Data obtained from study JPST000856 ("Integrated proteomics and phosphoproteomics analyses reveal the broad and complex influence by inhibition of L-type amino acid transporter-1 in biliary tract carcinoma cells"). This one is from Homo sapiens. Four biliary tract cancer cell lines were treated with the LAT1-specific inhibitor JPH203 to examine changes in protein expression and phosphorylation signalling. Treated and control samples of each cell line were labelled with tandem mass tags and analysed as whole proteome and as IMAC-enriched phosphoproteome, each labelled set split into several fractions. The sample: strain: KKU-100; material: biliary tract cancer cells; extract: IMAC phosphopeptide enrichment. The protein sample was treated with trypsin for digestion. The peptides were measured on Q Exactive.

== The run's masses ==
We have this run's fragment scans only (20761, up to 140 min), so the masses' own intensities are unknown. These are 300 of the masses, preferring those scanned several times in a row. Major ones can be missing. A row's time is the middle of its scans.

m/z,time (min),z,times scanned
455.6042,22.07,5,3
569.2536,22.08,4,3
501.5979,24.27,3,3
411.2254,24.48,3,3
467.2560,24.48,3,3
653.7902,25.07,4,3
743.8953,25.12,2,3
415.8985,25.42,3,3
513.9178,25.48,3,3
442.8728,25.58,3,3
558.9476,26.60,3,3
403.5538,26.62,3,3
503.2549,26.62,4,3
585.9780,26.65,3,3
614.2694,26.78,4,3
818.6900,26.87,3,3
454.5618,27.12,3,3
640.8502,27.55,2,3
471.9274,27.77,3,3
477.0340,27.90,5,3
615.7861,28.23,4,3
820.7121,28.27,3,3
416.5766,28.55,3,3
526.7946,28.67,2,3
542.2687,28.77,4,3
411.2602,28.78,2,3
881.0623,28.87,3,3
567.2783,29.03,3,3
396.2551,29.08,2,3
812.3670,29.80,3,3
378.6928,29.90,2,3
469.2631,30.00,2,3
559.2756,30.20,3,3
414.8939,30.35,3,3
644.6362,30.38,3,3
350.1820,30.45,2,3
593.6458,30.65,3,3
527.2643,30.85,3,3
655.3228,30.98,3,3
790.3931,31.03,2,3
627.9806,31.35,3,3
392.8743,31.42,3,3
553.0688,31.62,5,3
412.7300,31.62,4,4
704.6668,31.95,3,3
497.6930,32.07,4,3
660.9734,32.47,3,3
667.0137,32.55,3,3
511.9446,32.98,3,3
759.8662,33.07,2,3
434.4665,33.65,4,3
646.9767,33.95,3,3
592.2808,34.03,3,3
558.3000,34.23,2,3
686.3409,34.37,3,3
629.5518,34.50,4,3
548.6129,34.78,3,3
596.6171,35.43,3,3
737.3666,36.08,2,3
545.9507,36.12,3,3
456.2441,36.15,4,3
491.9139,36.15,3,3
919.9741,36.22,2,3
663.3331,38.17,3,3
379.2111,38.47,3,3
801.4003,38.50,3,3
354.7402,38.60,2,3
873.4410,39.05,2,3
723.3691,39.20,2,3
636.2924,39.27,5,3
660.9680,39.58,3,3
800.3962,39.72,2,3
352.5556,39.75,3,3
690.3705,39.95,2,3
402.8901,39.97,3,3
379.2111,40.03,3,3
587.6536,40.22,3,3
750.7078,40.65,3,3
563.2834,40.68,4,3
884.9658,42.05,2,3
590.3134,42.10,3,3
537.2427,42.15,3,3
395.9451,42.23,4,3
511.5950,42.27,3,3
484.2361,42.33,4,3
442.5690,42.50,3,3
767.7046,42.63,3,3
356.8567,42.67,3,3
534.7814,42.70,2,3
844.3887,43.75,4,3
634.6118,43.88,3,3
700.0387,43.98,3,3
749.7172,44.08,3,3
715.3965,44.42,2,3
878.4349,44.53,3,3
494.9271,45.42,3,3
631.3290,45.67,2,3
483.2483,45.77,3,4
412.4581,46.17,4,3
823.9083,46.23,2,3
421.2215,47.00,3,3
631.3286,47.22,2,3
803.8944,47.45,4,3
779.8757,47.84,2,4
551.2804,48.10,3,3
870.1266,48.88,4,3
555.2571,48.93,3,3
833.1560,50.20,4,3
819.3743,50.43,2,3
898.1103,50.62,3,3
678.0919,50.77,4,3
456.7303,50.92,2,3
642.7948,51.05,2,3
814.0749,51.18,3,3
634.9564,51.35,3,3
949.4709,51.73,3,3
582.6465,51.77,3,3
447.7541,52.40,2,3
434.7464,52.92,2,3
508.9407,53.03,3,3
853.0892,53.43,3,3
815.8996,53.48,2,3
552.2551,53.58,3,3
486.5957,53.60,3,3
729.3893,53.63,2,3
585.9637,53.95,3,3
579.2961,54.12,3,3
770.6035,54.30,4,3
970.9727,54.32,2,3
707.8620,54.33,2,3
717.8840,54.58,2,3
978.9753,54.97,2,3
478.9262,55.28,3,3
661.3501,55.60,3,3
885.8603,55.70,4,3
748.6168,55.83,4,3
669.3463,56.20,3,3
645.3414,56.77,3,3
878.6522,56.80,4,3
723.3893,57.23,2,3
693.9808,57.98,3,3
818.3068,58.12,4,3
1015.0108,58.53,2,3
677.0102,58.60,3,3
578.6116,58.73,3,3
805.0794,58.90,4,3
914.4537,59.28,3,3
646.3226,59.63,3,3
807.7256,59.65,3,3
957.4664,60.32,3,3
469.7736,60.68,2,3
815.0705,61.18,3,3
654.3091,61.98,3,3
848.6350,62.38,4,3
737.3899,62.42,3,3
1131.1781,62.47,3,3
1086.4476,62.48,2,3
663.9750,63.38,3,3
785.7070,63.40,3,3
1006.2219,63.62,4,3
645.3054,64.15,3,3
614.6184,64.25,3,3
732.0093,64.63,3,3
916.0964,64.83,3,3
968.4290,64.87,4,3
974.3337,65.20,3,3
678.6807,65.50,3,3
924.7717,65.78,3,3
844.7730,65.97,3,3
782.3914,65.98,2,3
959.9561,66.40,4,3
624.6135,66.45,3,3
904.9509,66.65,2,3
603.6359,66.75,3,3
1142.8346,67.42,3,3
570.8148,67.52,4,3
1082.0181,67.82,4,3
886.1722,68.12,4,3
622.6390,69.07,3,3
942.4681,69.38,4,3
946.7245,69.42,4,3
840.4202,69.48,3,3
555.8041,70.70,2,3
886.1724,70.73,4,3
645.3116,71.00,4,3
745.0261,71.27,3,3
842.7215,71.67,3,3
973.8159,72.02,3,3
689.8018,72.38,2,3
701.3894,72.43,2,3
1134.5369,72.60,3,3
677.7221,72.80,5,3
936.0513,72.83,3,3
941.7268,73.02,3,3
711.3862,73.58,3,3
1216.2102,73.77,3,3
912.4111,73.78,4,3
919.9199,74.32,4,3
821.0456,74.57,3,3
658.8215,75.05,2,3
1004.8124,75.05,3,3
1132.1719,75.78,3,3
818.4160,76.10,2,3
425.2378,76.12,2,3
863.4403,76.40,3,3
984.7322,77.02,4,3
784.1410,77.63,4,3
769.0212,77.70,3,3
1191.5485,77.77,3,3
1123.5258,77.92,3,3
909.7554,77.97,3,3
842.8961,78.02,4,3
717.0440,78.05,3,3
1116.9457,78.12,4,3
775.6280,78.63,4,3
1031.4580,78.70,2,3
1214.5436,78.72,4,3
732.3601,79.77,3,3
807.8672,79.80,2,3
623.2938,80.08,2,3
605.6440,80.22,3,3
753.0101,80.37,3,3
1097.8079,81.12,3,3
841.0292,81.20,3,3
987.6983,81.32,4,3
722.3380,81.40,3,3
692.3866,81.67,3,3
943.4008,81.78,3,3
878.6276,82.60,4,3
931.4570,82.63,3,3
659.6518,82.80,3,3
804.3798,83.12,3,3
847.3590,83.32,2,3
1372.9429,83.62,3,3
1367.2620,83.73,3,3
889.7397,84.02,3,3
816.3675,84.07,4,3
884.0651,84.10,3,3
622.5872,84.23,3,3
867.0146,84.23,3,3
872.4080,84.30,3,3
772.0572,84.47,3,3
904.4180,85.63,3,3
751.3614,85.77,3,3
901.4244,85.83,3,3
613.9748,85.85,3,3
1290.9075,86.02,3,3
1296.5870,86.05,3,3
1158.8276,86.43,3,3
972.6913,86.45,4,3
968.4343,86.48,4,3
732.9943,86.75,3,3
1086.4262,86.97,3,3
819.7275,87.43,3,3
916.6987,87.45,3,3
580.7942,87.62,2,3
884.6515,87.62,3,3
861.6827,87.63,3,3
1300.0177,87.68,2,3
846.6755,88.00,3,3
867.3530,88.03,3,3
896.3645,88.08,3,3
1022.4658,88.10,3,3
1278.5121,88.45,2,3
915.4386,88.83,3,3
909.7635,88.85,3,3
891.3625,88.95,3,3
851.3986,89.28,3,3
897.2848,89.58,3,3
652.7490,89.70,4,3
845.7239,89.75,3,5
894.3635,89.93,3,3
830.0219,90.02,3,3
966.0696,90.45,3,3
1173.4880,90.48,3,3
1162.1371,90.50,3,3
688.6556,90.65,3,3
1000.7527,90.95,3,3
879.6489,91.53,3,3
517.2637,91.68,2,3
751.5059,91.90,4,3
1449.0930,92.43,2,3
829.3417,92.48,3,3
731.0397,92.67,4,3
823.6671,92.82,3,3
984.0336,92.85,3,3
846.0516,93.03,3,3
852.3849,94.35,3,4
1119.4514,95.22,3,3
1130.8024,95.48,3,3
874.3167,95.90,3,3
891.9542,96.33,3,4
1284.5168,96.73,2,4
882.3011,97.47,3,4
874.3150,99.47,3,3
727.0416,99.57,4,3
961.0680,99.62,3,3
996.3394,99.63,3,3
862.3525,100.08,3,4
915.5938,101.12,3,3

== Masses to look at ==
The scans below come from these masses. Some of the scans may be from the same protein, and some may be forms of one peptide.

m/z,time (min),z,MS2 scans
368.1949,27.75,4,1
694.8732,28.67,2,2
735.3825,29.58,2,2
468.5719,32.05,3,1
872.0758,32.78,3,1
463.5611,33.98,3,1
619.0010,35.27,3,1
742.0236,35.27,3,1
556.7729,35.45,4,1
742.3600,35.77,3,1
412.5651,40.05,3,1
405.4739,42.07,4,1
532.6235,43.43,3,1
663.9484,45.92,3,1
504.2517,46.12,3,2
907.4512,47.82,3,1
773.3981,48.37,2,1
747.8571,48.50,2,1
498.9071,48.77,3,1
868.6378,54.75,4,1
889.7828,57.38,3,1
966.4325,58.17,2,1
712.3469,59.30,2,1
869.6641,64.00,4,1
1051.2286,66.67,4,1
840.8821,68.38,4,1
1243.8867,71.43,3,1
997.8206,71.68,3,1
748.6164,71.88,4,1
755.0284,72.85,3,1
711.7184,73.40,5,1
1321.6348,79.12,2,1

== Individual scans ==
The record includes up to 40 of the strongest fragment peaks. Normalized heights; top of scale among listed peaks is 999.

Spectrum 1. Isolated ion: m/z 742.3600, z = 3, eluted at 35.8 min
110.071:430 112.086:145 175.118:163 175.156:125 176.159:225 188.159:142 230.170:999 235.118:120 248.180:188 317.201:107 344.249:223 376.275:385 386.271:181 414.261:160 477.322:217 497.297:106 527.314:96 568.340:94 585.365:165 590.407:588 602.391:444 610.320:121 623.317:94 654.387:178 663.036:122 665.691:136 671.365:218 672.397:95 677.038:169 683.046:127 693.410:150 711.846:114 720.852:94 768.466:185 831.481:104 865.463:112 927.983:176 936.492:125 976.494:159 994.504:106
Explained peaks:
175.12 → y_1
693.41 → y_6
317.20 → b_1
414.26 → b_2
927.98 → b_16-H3PO4 2+
976.49 → b_17-H3PO4 2+
110.07 → Imm-H
112.09 → Imm-R-NH3
230.17 → whole tag
Ranking:
  (tmt)-SPSSESSPQHPT(ph)PPARPR as its M+1 isotope	15%
  (tmt)-SPS(ph)SESSPQHPTPPARPR as its M+1 isotope	10%
  (tmt)-SPSS(ph)ESSPQHPTPPARPR as its M+1 isotope	10%
  something else	65%
These differ only in where the modification sits.

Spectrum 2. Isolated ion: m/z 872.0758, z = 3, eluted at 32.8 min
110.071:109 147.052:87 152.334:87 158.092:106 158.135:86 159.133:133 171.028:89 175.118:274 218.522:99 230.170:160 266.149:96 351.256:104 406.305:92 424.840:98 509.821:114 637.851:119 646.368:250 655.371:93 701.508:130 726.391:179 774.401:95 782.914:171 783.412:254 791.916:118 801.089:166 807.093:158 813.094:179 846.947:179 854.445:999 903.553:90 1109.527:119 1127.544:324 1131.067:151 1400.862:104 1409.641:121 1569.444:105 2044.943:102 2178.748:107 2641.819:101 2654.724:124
Explained peaks:
175.12 → y_1
726.39 → y_8
783.41 → y_9
854.45 → y_10
158.09 → y_1-NH3
1109.53 → y_13-H3PO4
637.85 → b_7-H2O 2+
655.37 → b_8-H3PO4 2+
774.40 → b_10-H3PO4 2+
266.15 → int(PPA)
110.07 → Imm-H
230.17 → whole tag
Ranking:
  (tmt)-K(tmt)RHSS(ph)TGDS(ph)ADAGPPAAGSAR	25%
  (tmt)-K(tmt)RHS(ph)STGDS(ph)ADAGPPAAGSAR	20%
  (tmt)-K(tmt)RHSST(ph)GDS(ph)ADAGPPAAGSAR	20%
  (tmt)-K(tmt)RHS(ph)S(ph)TGDSADAGPPAAGSAR	10%
  something else	25%
These differ only in where the modification sits.

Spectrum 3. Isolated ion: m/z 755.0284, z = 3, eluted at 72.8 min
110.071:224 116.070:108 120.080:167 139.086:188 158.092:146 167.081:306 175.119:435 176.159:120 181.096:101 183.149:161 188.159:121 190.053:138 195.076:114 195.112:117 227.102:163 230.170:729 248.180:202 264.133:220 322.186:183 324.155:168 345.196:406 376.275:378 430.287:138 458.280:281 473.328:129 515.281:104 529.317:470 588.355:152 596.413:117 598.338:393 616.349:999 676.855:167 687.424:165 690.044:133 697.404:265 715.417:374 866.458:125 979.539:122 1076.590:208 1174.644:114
Explained peaks:
175.12 → y_1
322.19 → y_2
345.20 → b_1
458.28 → b_2
529.32 → b_3
616.35 → b_4
715.42 → b_5
158.09 → y_1-NH3
598.34 → b_4-H2O
697.40 → b_5-H2O
430.29 → a_2
588.36 → a_4
687.42 → a_5
195.11 → int(PP)
227.10 → int(PE)
324.16 → int(PPE)
120.08 → Imm-F
230.17 → whole tag
Ranking:
  (tmt)-DLASVPPELTAS(ph)RQS(ph)FR	40%
  (tmt)-DLASVPPELT(ph)ASRQS(ph)FR	25%
  (tmt)-DLASVPPELT(ph)AS(ph)RQSFR	20%
These differ only in where the modification sits.

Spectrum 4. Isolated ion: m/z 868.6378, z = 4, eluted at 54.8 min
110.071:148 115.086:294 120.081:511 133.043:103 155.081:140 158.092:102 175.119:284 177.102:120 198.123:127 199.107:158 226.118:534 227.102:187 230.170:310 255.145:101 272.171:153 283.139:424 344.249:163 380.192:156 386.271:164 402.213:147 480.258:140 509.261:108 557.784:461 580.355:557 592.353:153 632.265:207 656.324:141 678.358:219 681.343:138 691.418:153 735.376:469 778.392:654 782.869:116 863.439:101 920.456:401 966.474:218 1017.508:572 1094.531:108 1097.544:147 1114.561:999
Explained peaks:
175.12 → y_1
480.26 → y_4
678.36 → y_6
735.38 → y_7
863.44 → y_8
920.46 → y_9
1017.51 → y_10
509.26 → y_10 2+
1114.56 → y_11
557.78 → y_11 2+
386.27 → b_1
158.09 → y_1-NH3
1097.54 → y_11-NH3
592.35 → b_3-H3PO4
691.42 → b_4-H3PO4
155.08 → int(PG)
198.12 → int(PQ-CO)
199.11 → int(PT)
226.12 → int(PQ)
227.10 → int(PE)
283.14 → int(PQG)
380.19 → int(PPGQ)
632.27 → int(PQGFSD)
110.07 → Imm-H
120.08 → Imm-F
133.04 → Imm-C(cam)
230.17 → whole tag
Ranking:
  (tmt)-RHS(ph)VSEM(ox)TSC(cam)PEPQGFSDPPGQGPTGTFR	45%
  (tmt)-RHSVS(ph)EM(ox)TSC(cam)PEPQGFSDPPGQGPTGTFR	15%
  (tmt)-RHSVSEM(ox)TS(ph)C(cam)PEPQGFSDPPGQGPTGTFR	10%
  (tmt)-RHSVSEM(ox)T(ph)SC(cam)PEPQGFSDPPGQGPTGTFR	10%
  something else	20%
These differ only in where the modification sits.

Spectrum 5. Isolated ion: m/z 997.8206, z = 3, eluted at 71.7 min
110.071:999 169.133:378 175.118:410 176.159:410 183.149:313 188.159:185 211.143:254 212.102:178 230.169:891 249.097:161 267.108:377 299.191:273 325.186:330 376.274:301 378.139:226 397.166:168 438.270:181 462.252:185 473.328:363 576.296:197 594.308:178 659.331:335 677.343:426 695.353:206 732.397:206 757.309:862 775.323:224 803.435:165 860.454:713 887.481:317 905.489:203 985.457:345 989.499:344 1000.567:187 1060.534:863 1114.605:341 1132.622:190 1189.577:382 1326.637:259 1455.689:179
Explained peaks:
175.12 → y_1
732.40 → y_8
803.44 → y_9
860.45 → y_10
989.50 → y_11
1060.53 → y_12
1189.58 → y_13
1326.64 → y_14
1455.69 → y_15
397.17 → b_1
775.32 → b_4
985.46 → b_6
462.25 → b_2-H3PO4
576.30 → b_3-H3PO4
677.34 → b_4-H3PO4
757.31 → b_4-H2O
887.48 → b_6-H3PO4
1000.57 → b_7-H3PO4
1114.61 → b_8-H3PO4
183.15 → int(PL-CO)
211.14 → int(PL)
212.10 → int(NP)
249.10 → int(EH-H2O)
267.11 → int(EH)
325.19 → int(LNP)
438.27 → int(PLLN)
110.07 → Imm-H
230.17 → whole tag
Ranking:
  (tmt)-S(ph)YNTPLLNPVQEHEAEGAAAGGTSIR	95%

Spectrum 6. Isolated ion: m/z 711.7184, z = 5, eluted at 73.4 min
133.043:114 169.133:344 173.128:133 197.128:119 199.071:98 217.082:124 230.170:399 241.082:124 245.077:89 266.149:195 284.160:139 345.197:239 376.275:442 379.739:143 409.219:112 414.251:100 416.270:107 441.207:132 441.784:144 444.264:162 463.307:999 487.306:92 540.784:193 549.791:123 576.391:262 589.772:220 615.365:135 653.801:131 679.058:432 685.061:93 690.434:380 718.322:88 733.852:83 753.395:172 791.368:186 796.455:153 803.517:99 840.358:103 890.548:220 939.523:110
Explained peaks:
376.28 → y_1
463.31 → y_2
576.39 → y_3
690.43 → y_4
803.52 → y_5
890.55 → y_6
441.21 → b_5 2+
589.77 → b_8-H3PO4 2+
653.80 → b_9-H3PO4 2+
718.32 → b_10-H3PO4 2+
840.36 → b_12-H3PO4 2+
266.15 → int(PVS-H2O)
284.16 → int(PVS)
133.04 → Imm-C(cam)
230.17 → whole tag
Ranking:
  (tmt)-NVRS(ph)DIS(ph)DQEEDEESEGC(cam)PVSINLSK(tmt)	90%

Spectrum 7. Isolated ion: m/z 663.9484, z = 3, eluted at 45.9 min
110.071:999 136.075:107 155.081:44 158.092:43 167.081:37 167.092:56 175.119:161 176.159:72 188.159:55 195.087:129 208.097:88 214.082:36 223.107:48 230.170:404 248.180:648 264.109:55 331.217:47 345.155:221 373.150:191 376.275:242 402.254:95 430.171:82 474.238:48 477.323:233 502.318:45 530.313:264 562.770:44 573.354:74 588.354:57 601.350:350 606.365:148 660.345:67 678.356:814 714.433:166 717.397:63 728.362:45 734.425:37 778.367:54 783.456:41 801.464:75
Explained peaks: -
Ranking: unidentified

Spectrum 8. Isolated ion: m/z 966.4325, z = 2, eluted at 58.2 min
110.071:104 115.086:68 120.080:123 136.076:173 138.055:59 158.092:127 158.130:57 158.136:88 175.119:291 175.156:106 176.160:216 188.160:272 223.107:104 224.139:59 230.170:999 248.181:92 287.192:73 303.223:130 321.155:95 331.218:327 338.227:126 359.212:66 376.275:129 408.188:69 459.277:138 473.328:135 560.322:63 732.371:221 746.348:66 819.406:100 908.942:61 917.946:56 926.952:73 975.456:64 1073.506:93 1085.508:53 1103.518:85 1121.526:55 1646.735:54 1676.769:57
Explained peaks:
175.12 → y_1
746.35 → y_6
331.22 → b_1
459.28 → b_2
560.32 → b_3
732.37 → b_5
819.41 → b_6
158.09 → y_1-NH3
321.16 → y_2-NH3
408.19 → y_3-NH3
975.46 → b_8-H3PO4
303.22 → a_1
120.08 → Imm-F
136.08 → Imm-Y
230.17 → whole tag
Ranking:
  (tmt)-TQTGDSS(ph)SISSFSYR	50%
  (tmt)-TQTGDSSS(ph)ISSFSYR	45%
These differ only in where the modification sits.

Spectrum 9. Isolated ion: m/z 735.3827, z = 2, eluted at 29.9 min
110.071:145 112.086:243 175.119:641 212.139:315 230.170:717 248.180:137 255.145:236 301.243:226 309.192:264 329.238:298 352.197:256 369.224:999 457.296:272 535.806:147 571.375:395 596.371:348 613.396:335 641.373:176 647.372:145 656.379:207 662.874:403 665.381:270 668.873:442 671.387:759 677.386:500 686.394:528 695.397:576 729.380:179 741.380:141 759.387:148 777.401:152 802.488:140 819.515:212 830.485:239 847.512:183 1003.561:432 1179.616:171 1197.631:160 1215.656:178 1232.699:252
Explained peaks:
175.12 → y_1
369.22 → y_3
329.24 → b_1
457.30 → b_2
613.40 → b_3
847.51 → b_5
255.15 → y_2-NH3
352.20 → y_3-NH3
759.39 → y_7-H3PO4
596.37 → b_3-NH3
830.49 → b_5-NH3
1003.56 → b_7-H3PO4
301.24 → a_1
819.52 → a_5
686.39 → parent-H3PO4 2+
110.07 → Imm-H
112.09 → Imm-R-NH3
230.17 → whole tag
Ranking:
  (tmt)-VQRPHSS(ph)PPR	95%

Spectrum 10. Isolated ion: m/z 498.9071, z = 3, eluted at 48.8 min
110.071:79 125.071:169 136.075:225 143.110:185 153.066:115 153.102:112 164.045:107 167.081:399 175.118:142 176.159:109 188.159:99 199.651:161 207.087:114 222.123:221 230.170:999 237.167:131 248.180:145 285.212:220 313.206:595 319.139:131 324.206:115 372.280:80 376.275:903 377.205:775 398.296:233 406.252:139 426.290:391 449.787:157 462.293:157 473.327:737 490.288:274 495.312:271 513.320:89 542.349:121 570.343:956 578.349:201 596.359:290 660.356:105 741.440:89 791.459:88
Explained peaks:
376.28 → y_1
473.33 → y_2
237.17 → y_2 2+
377.21 → b_1
490.29 → b_2
542.35 → y_3-H3PO4
426.29 → b_2-CH4SO
513.32 → b_3-CH4SO
660.36 → b_4-H3PO4
462.29 → a_2
230.17 → whole tag
Ranking:
  (tmt)-M(ox)IST(ph)PS(ph)PK(tmt)	75%
  (tmt)-M(ox)IS(ph)TPS(ph)PK(tmt)	25%
These differ only in where the modification sits.

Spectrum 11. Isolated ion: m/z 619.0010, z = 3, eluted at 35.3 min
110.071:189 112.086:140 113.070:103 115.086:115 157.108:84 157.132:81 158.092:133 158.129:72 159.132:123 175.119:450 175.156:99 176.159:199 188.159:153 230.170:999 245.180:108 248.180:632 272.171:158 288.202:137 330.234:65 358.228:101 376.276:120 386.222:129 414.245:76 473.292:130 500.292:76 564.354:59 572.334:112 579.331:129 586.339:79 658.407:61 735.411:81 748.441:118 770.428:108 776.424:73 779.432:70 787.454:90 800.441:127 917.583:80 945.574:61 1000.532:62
Explained peaks:
175.12 → y_1
288.20 → y_2
358.23 → b_1
945.57 → b_4
473.29 → b_4 2+
579.33 → b_6 2+
157.11 → y_1-H2O
158.09 → y_1-NH3
735.41 → b_9-H3PO4 2+
330.23 → a_1
917.58 → a_4
586.34 → parent-H3PO4 3+
112.09 → Imm-R-NH3
230.17 → whole tag
Ranking:
  (tmt)-QK(tmt)TEPDRSS(ph)LR	55%
  (tmt)-QK(tmt)TEPDRS(ph)SLR	15%
  something else	30%
These differ only in where the modification sits.

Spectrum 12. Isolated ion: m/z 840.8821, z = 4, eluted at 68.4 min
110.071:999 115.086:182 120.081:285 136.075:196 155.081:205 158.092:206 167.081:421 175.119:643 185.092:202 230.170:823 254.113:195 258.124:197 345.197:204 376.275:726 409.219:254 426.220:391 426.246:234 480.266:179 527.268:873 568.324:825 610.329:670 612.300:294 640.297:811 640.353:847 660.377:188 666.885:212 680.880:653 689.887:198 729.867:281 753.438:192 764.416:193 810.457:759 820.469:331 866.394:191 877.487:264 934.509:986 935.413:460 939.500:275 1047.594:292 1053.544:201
Explained peaks:
175.12 → y_1
426.22 → y_4
527.27 → y_5
640.35 → y_6
753.44 → y_7
810.46 → y_8
939.50 → y_9
1053.54 → y_10
345.20 → b_1
660.38 → b_4
729.87 → b_10 2+
158.09 → y_1-NH3
568.32 → b_8-H3PO4 2+
680.88 → b_10-H3PO4 2+
110.07 → Imm-H
120.08 → Imm-F
230.17 → whole tag
Ranking:
  (tmt)-DTTLIRHS(ph)PQPS(ph)PS(ph)SSFNEGLLTGGHR	15%
  (tmt)-DTTLIRHS(ph)PQPS(ph)PSSS(ph)FNEGLLTGGHR	15%
  (tmt)-DTTLIRHS(ph)PQPS(ph)PSS(ph)SFNEGLLTGGHR	15%
  (tmt)-DTTLIRHS(ph)PQPSPSS(ph)S(ph)FNEGLLTGGHR	10%
  something else	45%
These differ only in where the modification sits.

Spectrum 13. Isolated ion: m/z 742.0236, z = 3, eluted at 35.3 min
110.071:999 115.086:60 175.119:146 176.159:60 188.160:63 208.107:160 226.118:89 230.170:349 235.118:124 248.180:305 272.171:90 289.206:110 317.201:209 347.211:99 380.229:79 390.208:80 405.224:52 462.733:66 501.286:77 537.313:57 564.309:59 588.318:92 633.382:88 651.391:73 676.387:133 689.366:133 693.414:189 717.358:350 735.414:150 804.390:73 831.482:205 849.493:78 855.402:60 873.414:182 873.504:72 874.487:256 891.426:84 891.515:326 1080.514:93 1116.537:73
Explained peaks:
175.12 → y_1
272.17 → y_2
693.41 → y_6
347.21 → y_6 2+
317.20 → b_1
501.29 → b_3
588.32 → b_4
717.36 → b_5
804.39 → b_6
891.43 → b_7
1116.54 → b_9
676.39 → y_6-NH3
873.50 → y_8-H3PO4
873.41 → b_7-H2O
289.21 → a_1
689.37 → a_5
226.12 → int(PQ)
235.12 → int(HP)
110.07 → Imm-H
230.17 → whole tag
Ranking:
  (tmt)-SPSSESSPQHPT(ph)PPARPR	55%
  (tmt)-SPSSESS(ph)PQHPTPPARPR	30%
These differ only in where the modification sits.

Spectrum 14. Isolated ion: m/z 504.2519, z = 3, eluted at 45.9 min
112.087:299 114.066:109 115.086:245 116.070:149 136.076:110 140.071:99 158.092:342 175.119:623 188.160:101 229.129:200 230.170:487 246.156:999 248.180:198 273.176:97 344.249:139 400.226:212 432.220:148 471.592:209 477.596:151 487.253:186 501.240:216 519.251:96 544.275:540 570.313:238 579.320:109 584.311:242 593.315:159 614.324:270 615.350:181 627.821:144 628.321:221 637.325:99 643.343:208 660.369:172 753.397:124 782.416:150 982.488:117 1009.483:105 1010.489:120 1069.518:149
Explained peaks:
175.12 → y_1
246.16 → y_2
432.22 → y_4
487.25 → b_2
544.28 → b_3
643.34 → b_4
400.23 → b_5 2+
158.09 → y_1-NH3
229.13 → y_2-NH3
501.24 → y_5-H3PO4
614.32 → y_6-H3PO4
782.42 → b_5-NH3
584.31 → b_9-H3PO4 2+
615.35 → a_4
471.59 → parent-H3PO4 3+
112.09 → Imm-R-NH3
230.17 → whole tag
Ranking:
  (tmt)-PC(cam)GVRLS(ph)GEAR	99%

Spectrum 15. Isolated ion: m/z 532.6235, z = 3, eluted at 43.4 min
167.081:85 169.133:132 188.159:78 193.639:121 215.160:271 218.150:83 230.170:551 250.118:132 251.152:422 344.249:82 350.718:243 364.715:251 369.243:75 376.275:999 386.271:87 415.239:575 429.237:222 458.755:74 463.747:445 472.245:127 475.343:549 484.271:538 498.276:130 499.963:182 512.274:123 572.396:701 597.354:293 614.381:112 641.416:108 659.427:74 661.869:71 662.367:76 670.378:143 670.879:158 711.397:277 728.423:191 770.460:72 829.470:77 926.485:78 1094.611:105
Explained peaks:
376.28 → y_1
475.34 → y_2
572.40 → y_3
386.27 → b_1
193.64 → b_1 2+
251.15 → b_2 2+
614.38 → b_3
728.42 → b_4
364.72 → b_4 2+
429.24 → b_5 2+
641.42 → y_4-H3PO4
770.46 → y_5-H3PO4
484.27 → b_2-NH3
597.35 → b_3-NH3
711.40 → b_4-NH3
926.49 → b_6-H3PO4
463.75 → b_6-H3PO4 2+
512.27 → b_7-H3PO4 2+
499.96 → parent-H3PO4 3+
230.17 → whole tag
Ranking:
  (tmt)-RDLNES(ph)PVK(tmt)	99%

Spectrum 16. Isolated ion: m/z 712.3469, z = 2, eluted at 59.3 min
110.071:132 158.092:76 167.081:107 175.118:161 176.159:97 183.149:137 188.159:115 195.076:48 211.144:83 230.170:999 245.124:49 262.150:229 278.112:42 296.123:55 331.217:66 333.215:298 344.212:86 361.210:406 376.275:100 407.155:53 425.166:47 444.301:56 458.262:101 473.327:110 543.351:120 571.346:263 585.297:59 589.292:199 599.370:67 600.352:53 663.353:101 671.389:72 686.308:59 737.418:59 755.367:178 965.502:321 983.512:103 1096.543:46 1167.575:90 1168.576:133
Explained peaks:
175.12 → y_1
262.15 → y_2
589.29 → y_5
361.21 → b_1
458.26 → b_2
571.35 → b_3
158.09 → y_1-NH3
245.12 → y_2-NH3
755.37 → y_7-H3PO4
965.50 → y_9-H3PO4
737.42 → b_5-H3PO4
333.22 → a_1
543.35 → a_3
663.35 → parent-H3PO4 2+
183.15 → int(PL-CO)
211.14 → int(PL)
230.17 → whole tag
Ranking:
  (tmt)-MPLPS(ph)PTESR	99%

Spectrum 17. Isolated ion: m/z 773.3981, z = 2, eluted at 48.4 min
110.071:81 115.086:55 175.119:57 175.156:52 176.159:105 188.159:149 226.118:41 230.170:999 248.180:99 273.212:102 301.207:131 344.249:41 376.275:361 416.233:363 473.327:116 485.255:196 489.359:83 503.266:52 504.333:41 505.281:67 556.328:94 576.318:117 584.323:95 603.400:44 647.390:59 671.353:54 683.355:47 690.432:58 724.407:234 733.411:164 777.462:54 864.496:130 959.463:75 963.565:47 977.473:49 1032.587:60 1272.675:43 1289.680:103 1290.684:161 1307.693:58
Explained peaks:
376.28 → y_1
489.36 → y_2
603.40 → y_3
690.43 → y_4
777.46 → y_5
864.50 → y_6
963.57 → y_7
301.21 → b_1
416.23 → b_2
1032.59 → y_8-H3PO4
485.26 → b_3-H3PO4
584.32 → b_4-H3PO4
671.35 → b_5-H3PO4
959.46 → b_8-H3PO4
273.21 → a_1
724.41 → parent-H3PO4 2+
230.17 → whole tag
Ranking:
  (tmt)-ADS(ph)VSSSNIK(tmt)	98%

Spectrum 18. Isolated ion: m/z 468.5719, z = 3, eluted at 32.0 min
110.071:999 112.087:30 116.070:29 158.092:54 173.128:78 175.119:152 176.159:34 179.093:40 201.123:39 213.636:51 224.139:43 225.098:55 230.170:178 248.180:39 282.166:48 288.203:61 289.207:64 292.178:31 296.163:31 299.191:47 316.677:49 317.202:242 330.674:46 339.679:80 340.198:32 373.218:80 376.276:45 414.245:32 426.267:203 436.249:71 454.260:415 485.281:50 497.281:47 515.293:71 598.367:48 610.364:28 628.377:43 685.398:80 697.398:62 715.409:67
Explained peaks:
175.12 → y_1
288.20 → y_2
317.20 → b_1
454.26 → b_2
296.16 → b_3 2+
339.68 → b_4 2+
158.09 → y_1-NH3
515.29 → y_5-H3PO4
628.38 → y_6-H3PO4
715.41 → y_7-H3PO4
436.25 → b_2-H2O
330.67 → b_4-H2O 2+
289.21 → a_1
426.27 → a_2
173.13 → int(SL-CO)
201.12 → int(SL)
225.10 → int(HS)
110.07 → Imm-H
112.09 → Imm-R-NH3
230.17 → whole tag
Ranking:
  (tmt)-SHHSLASS(ph)LR	55%
  (tmt)-SHHSLAS(ph)SLR	40%
These differ only in where the modification sits.

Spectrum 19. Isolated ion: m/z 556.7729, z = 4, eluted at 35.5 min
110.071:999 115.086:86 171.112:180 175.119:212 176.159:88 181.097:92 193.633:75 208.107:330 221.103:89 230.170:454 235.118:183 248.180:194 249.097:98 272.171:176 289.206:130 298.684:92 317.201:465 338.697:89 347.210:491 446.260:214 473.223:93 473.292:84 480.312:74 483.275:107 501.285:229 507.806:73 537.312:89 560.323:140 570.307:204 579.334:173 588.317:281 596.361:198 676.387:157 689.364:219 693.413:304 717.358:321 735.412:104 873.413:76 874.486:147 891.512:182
Explained peaks:
175.12 → y_1
272.17 → y_2
596.36 → y_5
298.68 → y_5 2+
693.41 → y_6
347.21 → y_6 2+
891.51 → y_8
446.26 → y_8 2+
317.20 → b_1
501.29 → b_3
588.32 → b_4
717.36 → b_5
579.33 → y_5-NH3
676.39 → y_6-NH3
338.70 → y_6-NH3 2+
874.49 → y_8-NH3
483.28 → b_3-H2O
570.31 → b_4-H2O
873.41 → b_7-H3PO4
289.21 → a_1
473.29 → a_3
560.32 → a_4
689.36 → a_5
235.12 → int(HP)
110.07 → Imm-H
230.17 → whole tag
Ranking:
  (tmt)-SPSSESS(ph)PQHPTPPARPR	75%
  (tmt)-SPSSES(ph)SPQHPTPPARPR	25%
These differ only in where the modification sits.

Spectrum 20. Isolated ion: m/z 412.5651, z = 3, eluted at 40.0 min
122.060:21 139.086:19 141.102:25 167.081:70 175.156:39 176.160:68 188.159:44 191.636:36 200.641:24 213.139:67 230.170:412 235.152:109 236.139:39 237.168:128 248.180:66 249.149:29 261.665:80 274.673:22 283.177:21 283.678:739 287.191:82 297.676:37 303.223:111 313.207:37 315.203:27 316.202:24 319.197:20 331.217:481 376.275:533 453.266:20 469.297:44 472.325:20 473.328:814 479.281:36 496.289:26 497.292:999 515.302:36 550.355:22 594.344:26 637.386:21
Explained peaks:
376.28 → y_1
473.33 → y_2
237.17 → y_2 2+
331.22 → b_1
497.29 → b_3-H3PO4
594.34 → b_4-H3PO4
303.22 → a_1
230.17 → whole tag
Ranking:
  (tmt)-TPS(ph)PAPK(tmt)	98%

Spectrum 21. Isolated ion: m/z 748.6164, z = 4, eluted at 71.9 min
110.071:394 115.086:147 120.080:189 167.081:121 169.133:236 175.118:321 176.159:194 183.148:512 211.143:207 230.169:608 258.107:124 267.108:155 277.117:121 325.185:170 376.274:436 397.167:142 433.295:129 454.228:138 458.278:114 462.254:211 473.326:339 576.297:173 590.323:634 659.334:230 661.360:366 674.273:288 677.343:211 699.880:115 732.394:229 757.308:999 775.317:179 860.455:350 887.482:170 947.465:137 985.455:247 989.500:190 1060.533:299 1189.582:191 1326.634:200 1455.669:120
The same neutral mass as scan 5, at another charge and at about the same time. Recurring here: scan 5's y_1, y_8, y_10, y_11, y_12, y_13, y_14 and y_15.
Explained peaks:
175.12 → y_1
590.32 → y_6
661.36 → y_7
732.39 → y_8
860.46 → y_10
989.50 → y_11
1060.53 → y_12
1189.58 → y_13
1326.63 → y_14
1455.67 → y_15
397.17 → b_1
674.27 → b_3
775.32 → b_4
985.46 → b_6
462.25 → b_2-H3PO4
576.30 → b_3-H3PO4
677.34 → b_4-H3PO4
757.31 → b_4-H2O
887.48 → b_6-H3PO4
183.15 → int(PL-CO)
211.14 → int(PL)
258.11 → int(QE)
267.11 → int(EH)
325.19 → int(LNP)
454.23 → int(PVQE)
110.07 → Imm-H
230.17 → whole tag
Ranking:
  (tmt)-S(ph)YNTPLLNPVQEHEAEGAAAGGTSIR	99%

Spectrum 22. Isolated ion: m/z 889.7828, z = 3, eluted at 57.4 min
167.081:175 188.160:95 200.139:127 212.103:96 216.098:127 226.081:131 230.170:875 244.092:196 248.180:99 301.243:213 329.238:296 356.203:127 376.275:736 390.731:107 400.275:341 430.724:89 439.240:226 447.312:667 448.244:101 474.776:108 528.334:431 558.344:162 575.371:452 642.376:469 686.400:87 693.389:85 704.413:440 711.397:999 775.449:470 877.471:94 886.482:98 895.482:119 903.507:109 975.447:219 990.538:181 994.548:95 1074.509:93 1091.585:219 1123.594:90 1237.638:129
Explained peaks:
376.28 → y_1
447.31 → y_2
575.37 → y_3
704.41 → y_4
775.45 → y_5
903.51 → y_6
990.54 → y_7
1091.59 → y_8
329.24 → b_1
400.28 → b_2
528.33 → b_3
642.38 → b_4
558.34 → y_3-NH3
686.40 → y_4-H2O
886.48 → y_6-NH3
711.40 → b_5-H3PO4
895.48 → b_7-H3PO4
975.45 → b_7-H2O
994.55 → b_8-H3PO4
1074.51 → b_8-H2O
1123.59 → b_9-H3PO4
1237.64 → b_10-H3PO4
301.24 → a_1
216.10 → int(SQ)
226.08 → int(EN-H2O)
244.09 → int(EN)
230.17 → whole tag
Ranking:
  (tmt)-VAQNS(ph)PSVENIQTSQAEQAK(tmt)	99%

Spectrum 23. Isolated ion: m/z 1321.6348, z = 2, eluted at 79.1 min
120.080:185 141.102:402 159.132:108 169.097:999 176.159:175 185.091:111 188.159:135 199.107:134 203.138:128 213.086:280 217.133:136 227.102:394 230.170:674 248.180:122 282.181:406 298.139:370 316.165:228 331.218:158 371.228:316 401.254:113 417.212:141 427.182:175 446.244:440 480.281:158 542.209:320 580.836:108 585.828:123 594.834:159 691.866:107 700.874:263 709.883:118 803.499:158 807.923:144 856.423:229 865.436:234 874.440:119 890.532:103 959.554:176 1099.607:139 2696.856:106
Explained peaks:
203.14 → y_2
371.23 → y_4
331.22 → b_1
446.24 → b_2
803.50 → b_3
890.53 → b_4
959.55 → b_5-H3PO4
700.87 → b_10-H3PO4 2+
807.92 → b_12-H3PO4 2+
865.44 → b_13-H3PO4 2+
282.18 → int(PAL)
298.14 → int(PEA)
316.17 → int(AFP)
427.18 → int(PDVD)
542.21 → int(PDVDD)
120.08 → Imm-F
230.17 → whole tag
Ranking:
  (tmt)-TDK(tmt)SS(ph)ASAPDVDDPEAFPALA	80%
  (tmt)-TDK(tmt)SSAS(ph)APDVDDPEAFPALA	15%
These differ only in where the modification sits.

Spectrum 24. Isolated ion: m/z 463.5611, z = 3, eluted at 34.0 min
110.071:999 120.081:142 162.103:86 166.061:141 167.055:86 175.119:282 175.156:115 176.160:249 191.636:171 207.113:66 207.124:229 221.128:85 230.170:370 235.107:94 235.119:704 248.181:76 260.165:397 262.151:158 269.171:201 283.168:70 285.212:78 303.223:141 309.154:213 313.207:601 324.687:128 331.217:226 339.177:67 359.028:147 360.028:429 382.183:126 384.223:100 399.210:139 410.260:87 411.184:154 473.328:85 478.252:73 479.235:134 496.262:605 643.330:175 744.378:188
Explained peaks:
175.12 → y_1
262.15 → y_2
399.21 → y_3
496.26 → y_4
643.33 → y_5
744.38 → y_6
411.18 → b_1
382.18 → y_3-NH3
478.25 → y_4-H2O
479.24 → y_4-NH3
410.26 → b_2-H3PO4
324.69 → b_4-H3PO4 2+
110.07 → Imm-H
120.08 → Imm-F
230.17 → whole tag
Ranking:
  (tmt)-T(ph)PHTFPHSR	98%

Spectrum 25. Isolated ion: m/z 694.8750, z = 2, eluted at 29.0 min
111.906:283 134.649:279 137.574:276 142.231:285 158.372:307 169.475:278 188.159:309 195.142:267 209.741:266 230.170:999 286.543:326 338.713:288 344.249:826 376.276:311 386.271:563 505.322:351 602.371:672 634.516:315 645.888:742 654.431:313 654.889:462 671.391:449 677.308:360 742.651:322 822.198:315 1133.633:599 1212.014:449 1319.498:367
Explained peaks:
376.28 → y_1
505.32 → y_2
602.37 → y_3
386.27 → b_1
671.39 → y_4-H3PO4
645.89 → parent-H3PO4 2+
230.17 → whole tag
Ranking:
  (tmt)-RPHS(ph)PEK(tmt)	99%

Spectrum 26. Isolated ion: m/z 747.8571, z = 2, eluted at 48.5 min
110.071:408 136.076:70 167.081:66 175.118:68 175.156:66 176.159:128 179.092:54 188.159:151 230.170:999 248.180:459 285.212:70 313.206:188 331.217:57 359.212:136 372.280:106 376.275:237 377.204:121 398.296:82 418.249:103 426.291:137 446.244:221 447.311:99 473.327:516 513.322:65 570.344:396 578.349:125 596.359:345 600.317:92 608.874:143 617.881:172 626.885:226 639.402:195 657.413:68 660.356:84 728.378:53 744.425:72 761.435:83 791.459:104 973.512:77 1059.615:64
Explained peaks:
376.28 → y_1
473.33 → y_2
377.20 → b_1
639.40 → y_4-H3PO4
426.29 → b_2-CH4SO
513.32 → b_3-CH4SO
660.36 → b_4-H3PO4
230.17 → whole tag
Ranking:
  (tmt)-M(ox)IST(ph)PS(ph)PK(tmt)	60%
  (tmt)-M(ox)IS(ph)TPS(ph)PK(tmt)	25%
  (tmt)-M(ox)IS(ph)T(ph)PSPK(tmt)	10%
These differ only in where the modification sits.

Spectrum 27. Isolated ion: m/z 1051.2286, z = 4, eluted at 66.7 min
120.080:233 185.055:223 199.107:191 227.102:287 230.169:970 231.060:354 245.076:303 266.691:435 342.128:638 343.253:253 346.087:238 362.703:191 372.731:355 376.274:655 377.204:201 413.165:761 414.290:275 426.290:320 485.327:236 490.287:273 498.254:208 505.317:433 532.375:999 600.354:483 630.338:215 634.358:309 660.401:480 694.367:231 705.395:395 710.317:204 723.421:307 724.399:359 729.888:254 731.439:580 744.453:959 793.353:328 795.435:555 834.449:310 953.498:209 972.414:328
Explained peaks:
532.38 → y_2
266.69 → y_2 2+
744.45 → y_4
372.73 → y_4 2+
377.20 → b_1
490.29 → b_2
724.40 → b_4
362.70 → b_4 2+
795.44 → b_5
972.41 → y_15-H3PO4 2+
426.29 → b_2-CH4SO
660.40 → b_4-CH4SO
731.44 → b_5-CH4SO
342.13 → int(PED)
413.17 → int(PEDA)
230.17 → whole tag
Ranking:
  (tmt)-M(ox)LPHAPGVQM(ox)QAIPEDAIPEES(ph)GDEDEDDPDK(tmt)R	60%
  something else	40%

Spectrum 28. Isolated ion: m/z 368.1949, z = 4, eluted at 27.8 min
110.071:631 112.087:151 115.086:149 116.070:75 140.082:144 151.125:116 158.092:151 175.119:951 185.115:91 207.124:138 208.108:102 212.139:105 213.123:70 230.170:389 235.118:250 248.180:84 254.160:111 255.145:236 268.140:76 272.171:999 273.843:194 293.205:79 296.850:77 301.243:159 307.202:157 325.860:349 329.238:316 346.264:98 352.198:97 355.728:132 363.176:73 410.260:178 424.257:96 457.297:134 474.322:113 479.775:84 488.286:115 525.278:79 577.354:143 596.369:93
The same neutral mass as scan 9, at another charge, but 2 min earlier. Shared peaks include that scan's b_1, b_2 and y_1.
Explained peaks:
175.12 → y_1
272.17 → y_2
185.12 → y_3 2+
329.24 → b_1
457.30 → b_2
307.20 → b_3 2+
355.73 → b_4 2+
424.26 → b_5 2+
158.09 → y_1-NH3
254.16 → y_2-H2O
255.15 → y_2-NH3
352.20 → y_3-NH3
525.28 → y_5-H3PO4
596.37 → b_3-NH3
301.24 → a_1
207.12 → int(PH-CO)
235.12 → int(PH)
110.07 → Imm-H
112.09 → Imm-R-NH3
230.17 → whole tag
Ranking:
  (tmt)-VQRPHSS(ph)PPR	75%
  (tmt)-VQRPHS(ph)SPPR	20%
These differ only in where the modification sits.

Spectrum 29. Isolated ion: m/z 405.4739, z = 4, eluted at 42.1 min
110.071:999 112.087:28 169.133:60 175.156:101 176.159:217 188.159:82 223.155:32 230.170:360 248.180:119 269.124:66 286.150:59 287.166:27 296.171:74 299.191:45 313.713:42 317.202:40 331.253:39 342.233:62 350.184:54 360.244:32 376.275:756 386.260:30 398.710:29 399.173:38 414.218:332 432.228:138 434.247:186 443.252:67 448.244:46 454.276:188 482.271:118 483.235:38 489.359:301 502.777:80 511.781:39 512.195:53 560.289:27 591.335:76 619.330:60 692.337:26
Explained peaks:
376.28 → y_1
489.36 → y_2
313.71 → y_3 2+
512.20 → b_2
399.17 → b_4 2+
414.22 → b_2-H3PO4
350.18 → b_4-H3PO4 2+
398.71 → b_5-H3PO4 2+
448.24 → b_6-H3PO4 2+
286.15 → int(ER)
482.27 → int(ERPV)
110.07 → Imm-H
112.09 → Imm-R-NH3
230.17 → whole tag
Ranking:
  (tmt)-S(ph)DERPVHIK(tmt)	99%

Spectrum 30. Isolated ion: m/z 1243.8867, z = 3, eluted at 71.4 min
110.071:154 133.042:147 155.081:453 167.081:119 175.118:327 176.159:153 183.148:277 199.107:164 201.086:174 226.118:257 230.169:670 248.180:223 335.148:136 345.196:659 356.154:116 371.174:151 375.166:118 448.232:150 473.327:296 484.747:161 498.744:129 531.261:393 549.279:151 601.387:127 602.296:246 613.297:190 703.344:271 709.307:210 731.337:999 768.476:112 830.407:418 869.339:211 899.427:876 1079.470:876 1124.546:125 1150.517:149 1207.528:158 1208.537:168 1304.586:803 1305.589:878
Explained peaks:
175.12 → y_1
335.15 → y_2
448.23 → y_3
549.28 → y_4
709.31 → y_5
869.34 → y_6
1079.47 → y_8
1150.52 → y_9
1207.53 → y_10
1304.59 → y_11
345.20 → b_1
531.26 → b_3
602.30 → b_4
731.34 → b_5
830.41 → b_6
899.43 → b_7-H3PO4
703.34 → a_5
155.08 → int(PG)
199.11 → int(PT)
201.09 → int(EA)
226.12 → int(PGA)
371.17 → int(PLC(cam))
375.17 → int(C(cam)TL)
133.04 → Imm-C(cam)
230.17 → whole tag
1208.54 → y_10 isotope
1305.59 → y_11 isotope
Ranking:
  (tmt)-N(deam)GEAEVS(ph)PTAGAEAVSGGGSGTGATPGAPLC(cam)C(cam)TLC(cam)R	90%

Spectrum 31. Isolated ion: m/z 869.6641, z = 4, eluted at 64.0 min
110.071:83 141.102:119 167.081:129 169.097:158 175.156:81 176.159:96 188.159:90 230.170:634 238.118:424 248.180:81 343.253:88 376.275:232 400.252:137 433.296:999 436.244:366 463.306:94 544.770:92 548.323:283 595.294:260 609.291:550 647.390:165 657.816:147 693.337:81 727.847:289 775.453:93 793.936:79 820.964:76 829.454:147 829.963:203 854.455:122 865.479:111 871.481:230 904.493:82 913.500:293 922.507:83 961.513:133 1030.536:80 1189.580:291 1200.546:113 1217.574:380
Explained peaks:
376.28 → y_1
433.30 → y_2
548.32 → y_3
647.39 → y_4
775.45 → y_5
904.49 → y_6
961.51 → y_7
343.25 → b_1
871.48 → b_5
436.24 → b_5 2+
544.77 → b_7 2+
1217.57 → b_8
609.29 → b_8 2+
657.82 → b_9 2+
693.34 → b_10 2+
1030.54 → y_8-H3PO4
793.94 → y_13-H3PO4 2+
829.45 → y_14-H3PO4 2+
913.50 → y_16-H3PO4 2+
854.46 → b_5-NH3
1200.55 → b_8-NH3
727.85 → b_11-H3PO4 2+
1189.58 → a_8
141.10 → int(PA-CO)
169.10 → int(PA)
230.17 → whole tag
829.96 → y_14-H3PO4 2+ isotope
Ranking:
  (tmt)-LREQDC(cam)GEPAS(ph)PAASISRLS(ph)GEQVDGK(tmt)	40%
  (tmt)-LREQDC(cam)GEPAS(ph)PAASIS(ph)RLSGEQVDGK(tmt)	30%
  (tmt)-LREQDC(cam)GEPAS(ph)PAAS(ph)ISRLSGEQVDGK(tmt)	30%
These differ only in where the modification sits.

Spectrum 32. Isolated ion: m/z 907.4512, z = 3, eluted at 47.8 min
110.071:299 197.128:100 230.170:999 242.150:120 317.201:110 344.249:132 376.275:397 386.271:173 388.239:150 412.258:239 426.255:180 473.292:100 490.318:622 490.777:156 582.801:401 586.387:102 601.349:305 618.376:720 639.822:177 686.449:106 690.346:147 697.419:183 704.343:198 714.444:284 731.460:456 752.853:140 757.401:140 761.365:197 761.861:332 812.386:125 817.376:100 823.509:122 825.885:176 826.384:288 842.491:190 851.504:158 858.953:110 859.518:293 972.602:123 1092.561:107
Explained peaks:
376.28 → y_1
490.32 → y_2
618.38 → y_3
731.46 → y_4
859.52 → y_5
972.60 → y_6
386.27 → b_1
586.39 → b_3
714.44 → b_4
851.50 → b_5
426.26 → b_5 2+
490.78 → b_6 2+
473.29 → y_2-NH3
601.35 → y_3-NH3
842.49 → y_5-NH3
697.42 → b_4-NH3
582.80 → b_8-H3PO4 2+
639.82 → b_9-H3PO4 2+
704.34 → b_10-H3PO4 2+
761.37 → b_11-H3PO4 2+
825.89 → b_12-H3PO4 2+
686.45 → a_4
823.51 → a_5
242.15 → int(IQ)
110.07 → Imm-H
230.17 → whole tag
761.86 → b_11-H3PO4 2+ isotope
826.38 → b_12-H3PO4 2+ isotope
Ranking:
  (tmt)-RVTQHES(ph)DNENEIQIQNK(tmt)	99%

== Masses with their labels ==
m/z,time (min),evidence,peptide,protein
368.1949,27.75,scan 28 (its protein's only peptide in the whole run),(tmt)-VQRPHSS(ph)PPR (site uncertain),TCP11L1 (rests on one peptide)
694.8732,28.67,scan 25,(tmt)-RPHS(ph)PEK(tmt),NCBP3
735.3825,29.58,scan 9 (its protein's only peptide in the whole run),(tmt)-VQRPHSS(ph)PPR,TCP11L1 (rests on one peptide)
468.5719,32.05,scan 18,(tmt)-SHHSLASS(ph)LR (site uncertain),DVL3
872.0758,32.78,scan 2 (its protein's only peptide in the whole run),(tmt)-K(tmt)RHSS(ph)TGDS(ph)ADAGPPAAGSAR (only a guess),"CRACD, if the peptide is right (rests on one peptide)"
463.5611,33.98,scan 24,(tmt)-T(ph)PHTFPHSR,PCM1
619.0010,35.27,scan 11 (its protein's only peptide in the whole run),(tmt)-QK(tmt)TEPDRSS(ph)LR (uncertain),"ITPKC, if the peptide is right (rests on one peptide)"
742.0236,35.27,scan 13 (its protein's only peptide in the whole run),(tmt)-SPSSESSPQHPT(ph)PPARPR (site uncertain),MAP2K7 (rests on one peptide)
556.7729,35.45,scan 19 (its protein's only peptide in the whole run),(tmt)-SPSSESS(ph)PQHPTPPARPR (site uncertain),MAP2K7 (rests on one peptide)
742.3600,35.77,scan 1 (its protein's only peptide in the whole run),(tmt)-SPSSESSPQHPT(ph)PPARPR as its M+1 isotope (only a guess),"MAP2K7, if the peptide is right (rests on one peptide)"
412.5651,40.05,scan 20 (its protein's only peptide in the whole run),(tmt)-TPS(ph)PAPK(tmt),NSUN5P2 (or a close relative) (rests on one peptide)
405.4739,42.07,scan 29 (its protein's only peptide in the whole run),(tmt)-S(ph)DERPVHIK(tmt),TRIM33 (rests on one peptide)
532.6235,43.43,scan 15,(tmt)-RDLNES(ph)PVK(tmt),UIMC1
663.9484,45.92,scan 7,unknown,-
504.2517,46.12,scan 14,(tmt)-PC(cam)GVRLS(ph)GEAR,PSME2
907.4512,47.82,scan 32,(tmt)-RVTQHES(ph)DNENEIQIQNK(tmt),ZMYM4
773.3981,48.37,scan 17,(tmt)-ADS(ph)VSSSNIK(tmt),NCBP3
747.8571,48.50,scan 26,(tmt)-M(ox)IST(ph)PS(ph)PK(tmt) (site uncertain),NCBP3
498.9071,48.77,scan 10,(tmt)-M(ox)IST(ph)PS(ph)PK(tmt) (site uncertain),NCBP3
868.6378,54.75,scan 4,(tmt)-RHS(ph)VSEM(ox)TSC(cam)PEPQGFSDPPGQGPTGTFR (site uncertain),PRR5
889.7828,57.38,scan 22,(tmt)-VAQNS(ph)PSVENIQTSQAEQAK(tmt),PHF3
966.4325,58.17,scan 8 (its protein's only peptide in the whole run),(tmt)-TQTGDSS(ph)SISSFSYR (site uncertain),GRIPAP1 (rests on one peptide)
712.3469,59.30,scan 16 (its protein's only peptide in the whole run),(tmt)-MPLPS(ph)PTESR,OFD1 (rests on one peptide)
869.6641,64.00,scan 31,(tmt)-LREQDC(cam)GEPAS(ph)PAASISRLS(ph)GEQVDGK(tmt) (site uncertain),FZD6
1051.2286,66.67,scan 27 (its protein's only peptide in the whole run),(tmt)-M(ox)LPHAPGVQM(ox)QAIPEDAIPEES(ph)GDEDEDDPDK(tmt)R (uncertain),"HDAC1, if the peptide is right (rests on one peptide)"
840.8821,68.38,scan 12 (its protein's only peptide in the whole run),(tmt)-DTTLIRHS(ph)PQPS(ph)PS(ph)SSFNEGLLTGGHR (only a guess),"AMOTL2, if the peptide is right (rests on one peptide)"
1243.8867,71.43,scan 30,(tmt)-N(deam)GEAEVS(ph)PTAGAEAVSGGGSGTGATPGAPLC(cam)C(cam)TLC(cam)R,IRF2BP1
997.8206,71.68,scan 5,(tmt)-S(ph)YNTPLLNPVQEHEAEGAAAGGTSIR,PRR5
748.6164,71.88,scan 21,(tmt)-S(ph)YNTPLLNPVQEHEAEGAAAGGTSIR,PRR5
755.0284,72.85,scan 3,(tmt)-DLASVPPELTAS(ph)RQS(ph)FR (site uncertain),DVL3
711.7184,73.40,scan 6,(tmt)-NVRS(ph)DIS(ph)DQEEDEESEGC(cam)PVSINLSK(tmt),PCM1
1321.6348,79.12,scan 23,(tmt)-TDK(tmt)SS(ph)ASAPDVDDPEAFPALA (site uncertain),SERBP1

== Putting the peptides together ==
- Scans 3 and 18: 2 peptides of Segment polarity protein dishevelled homolog DVL-3 (DVL3, Q92997). These scans cover residues 636-645 and 686-702 of its 716 residues.
- Scans 4, 5 and 21: 2 peptides of Proline-rich protein 5 (PRR5, P85299). These scans cover residues 254-308 of its 388 residues.
- Scans 6 and 24: 2 peptides of Pericentriolar material 1 protein (PCM1, Q15154). These scans cover residues 79-87 and 1762-1787 of its 2024 residues.
- Scans 10, 17, 25 and 26: 3 peptides of Nuclear cap-binding protein subunit 3 (NCBP3, Q53F19). These scans cover residues 410-417, 442-451 and 497-503 of its 620 residues.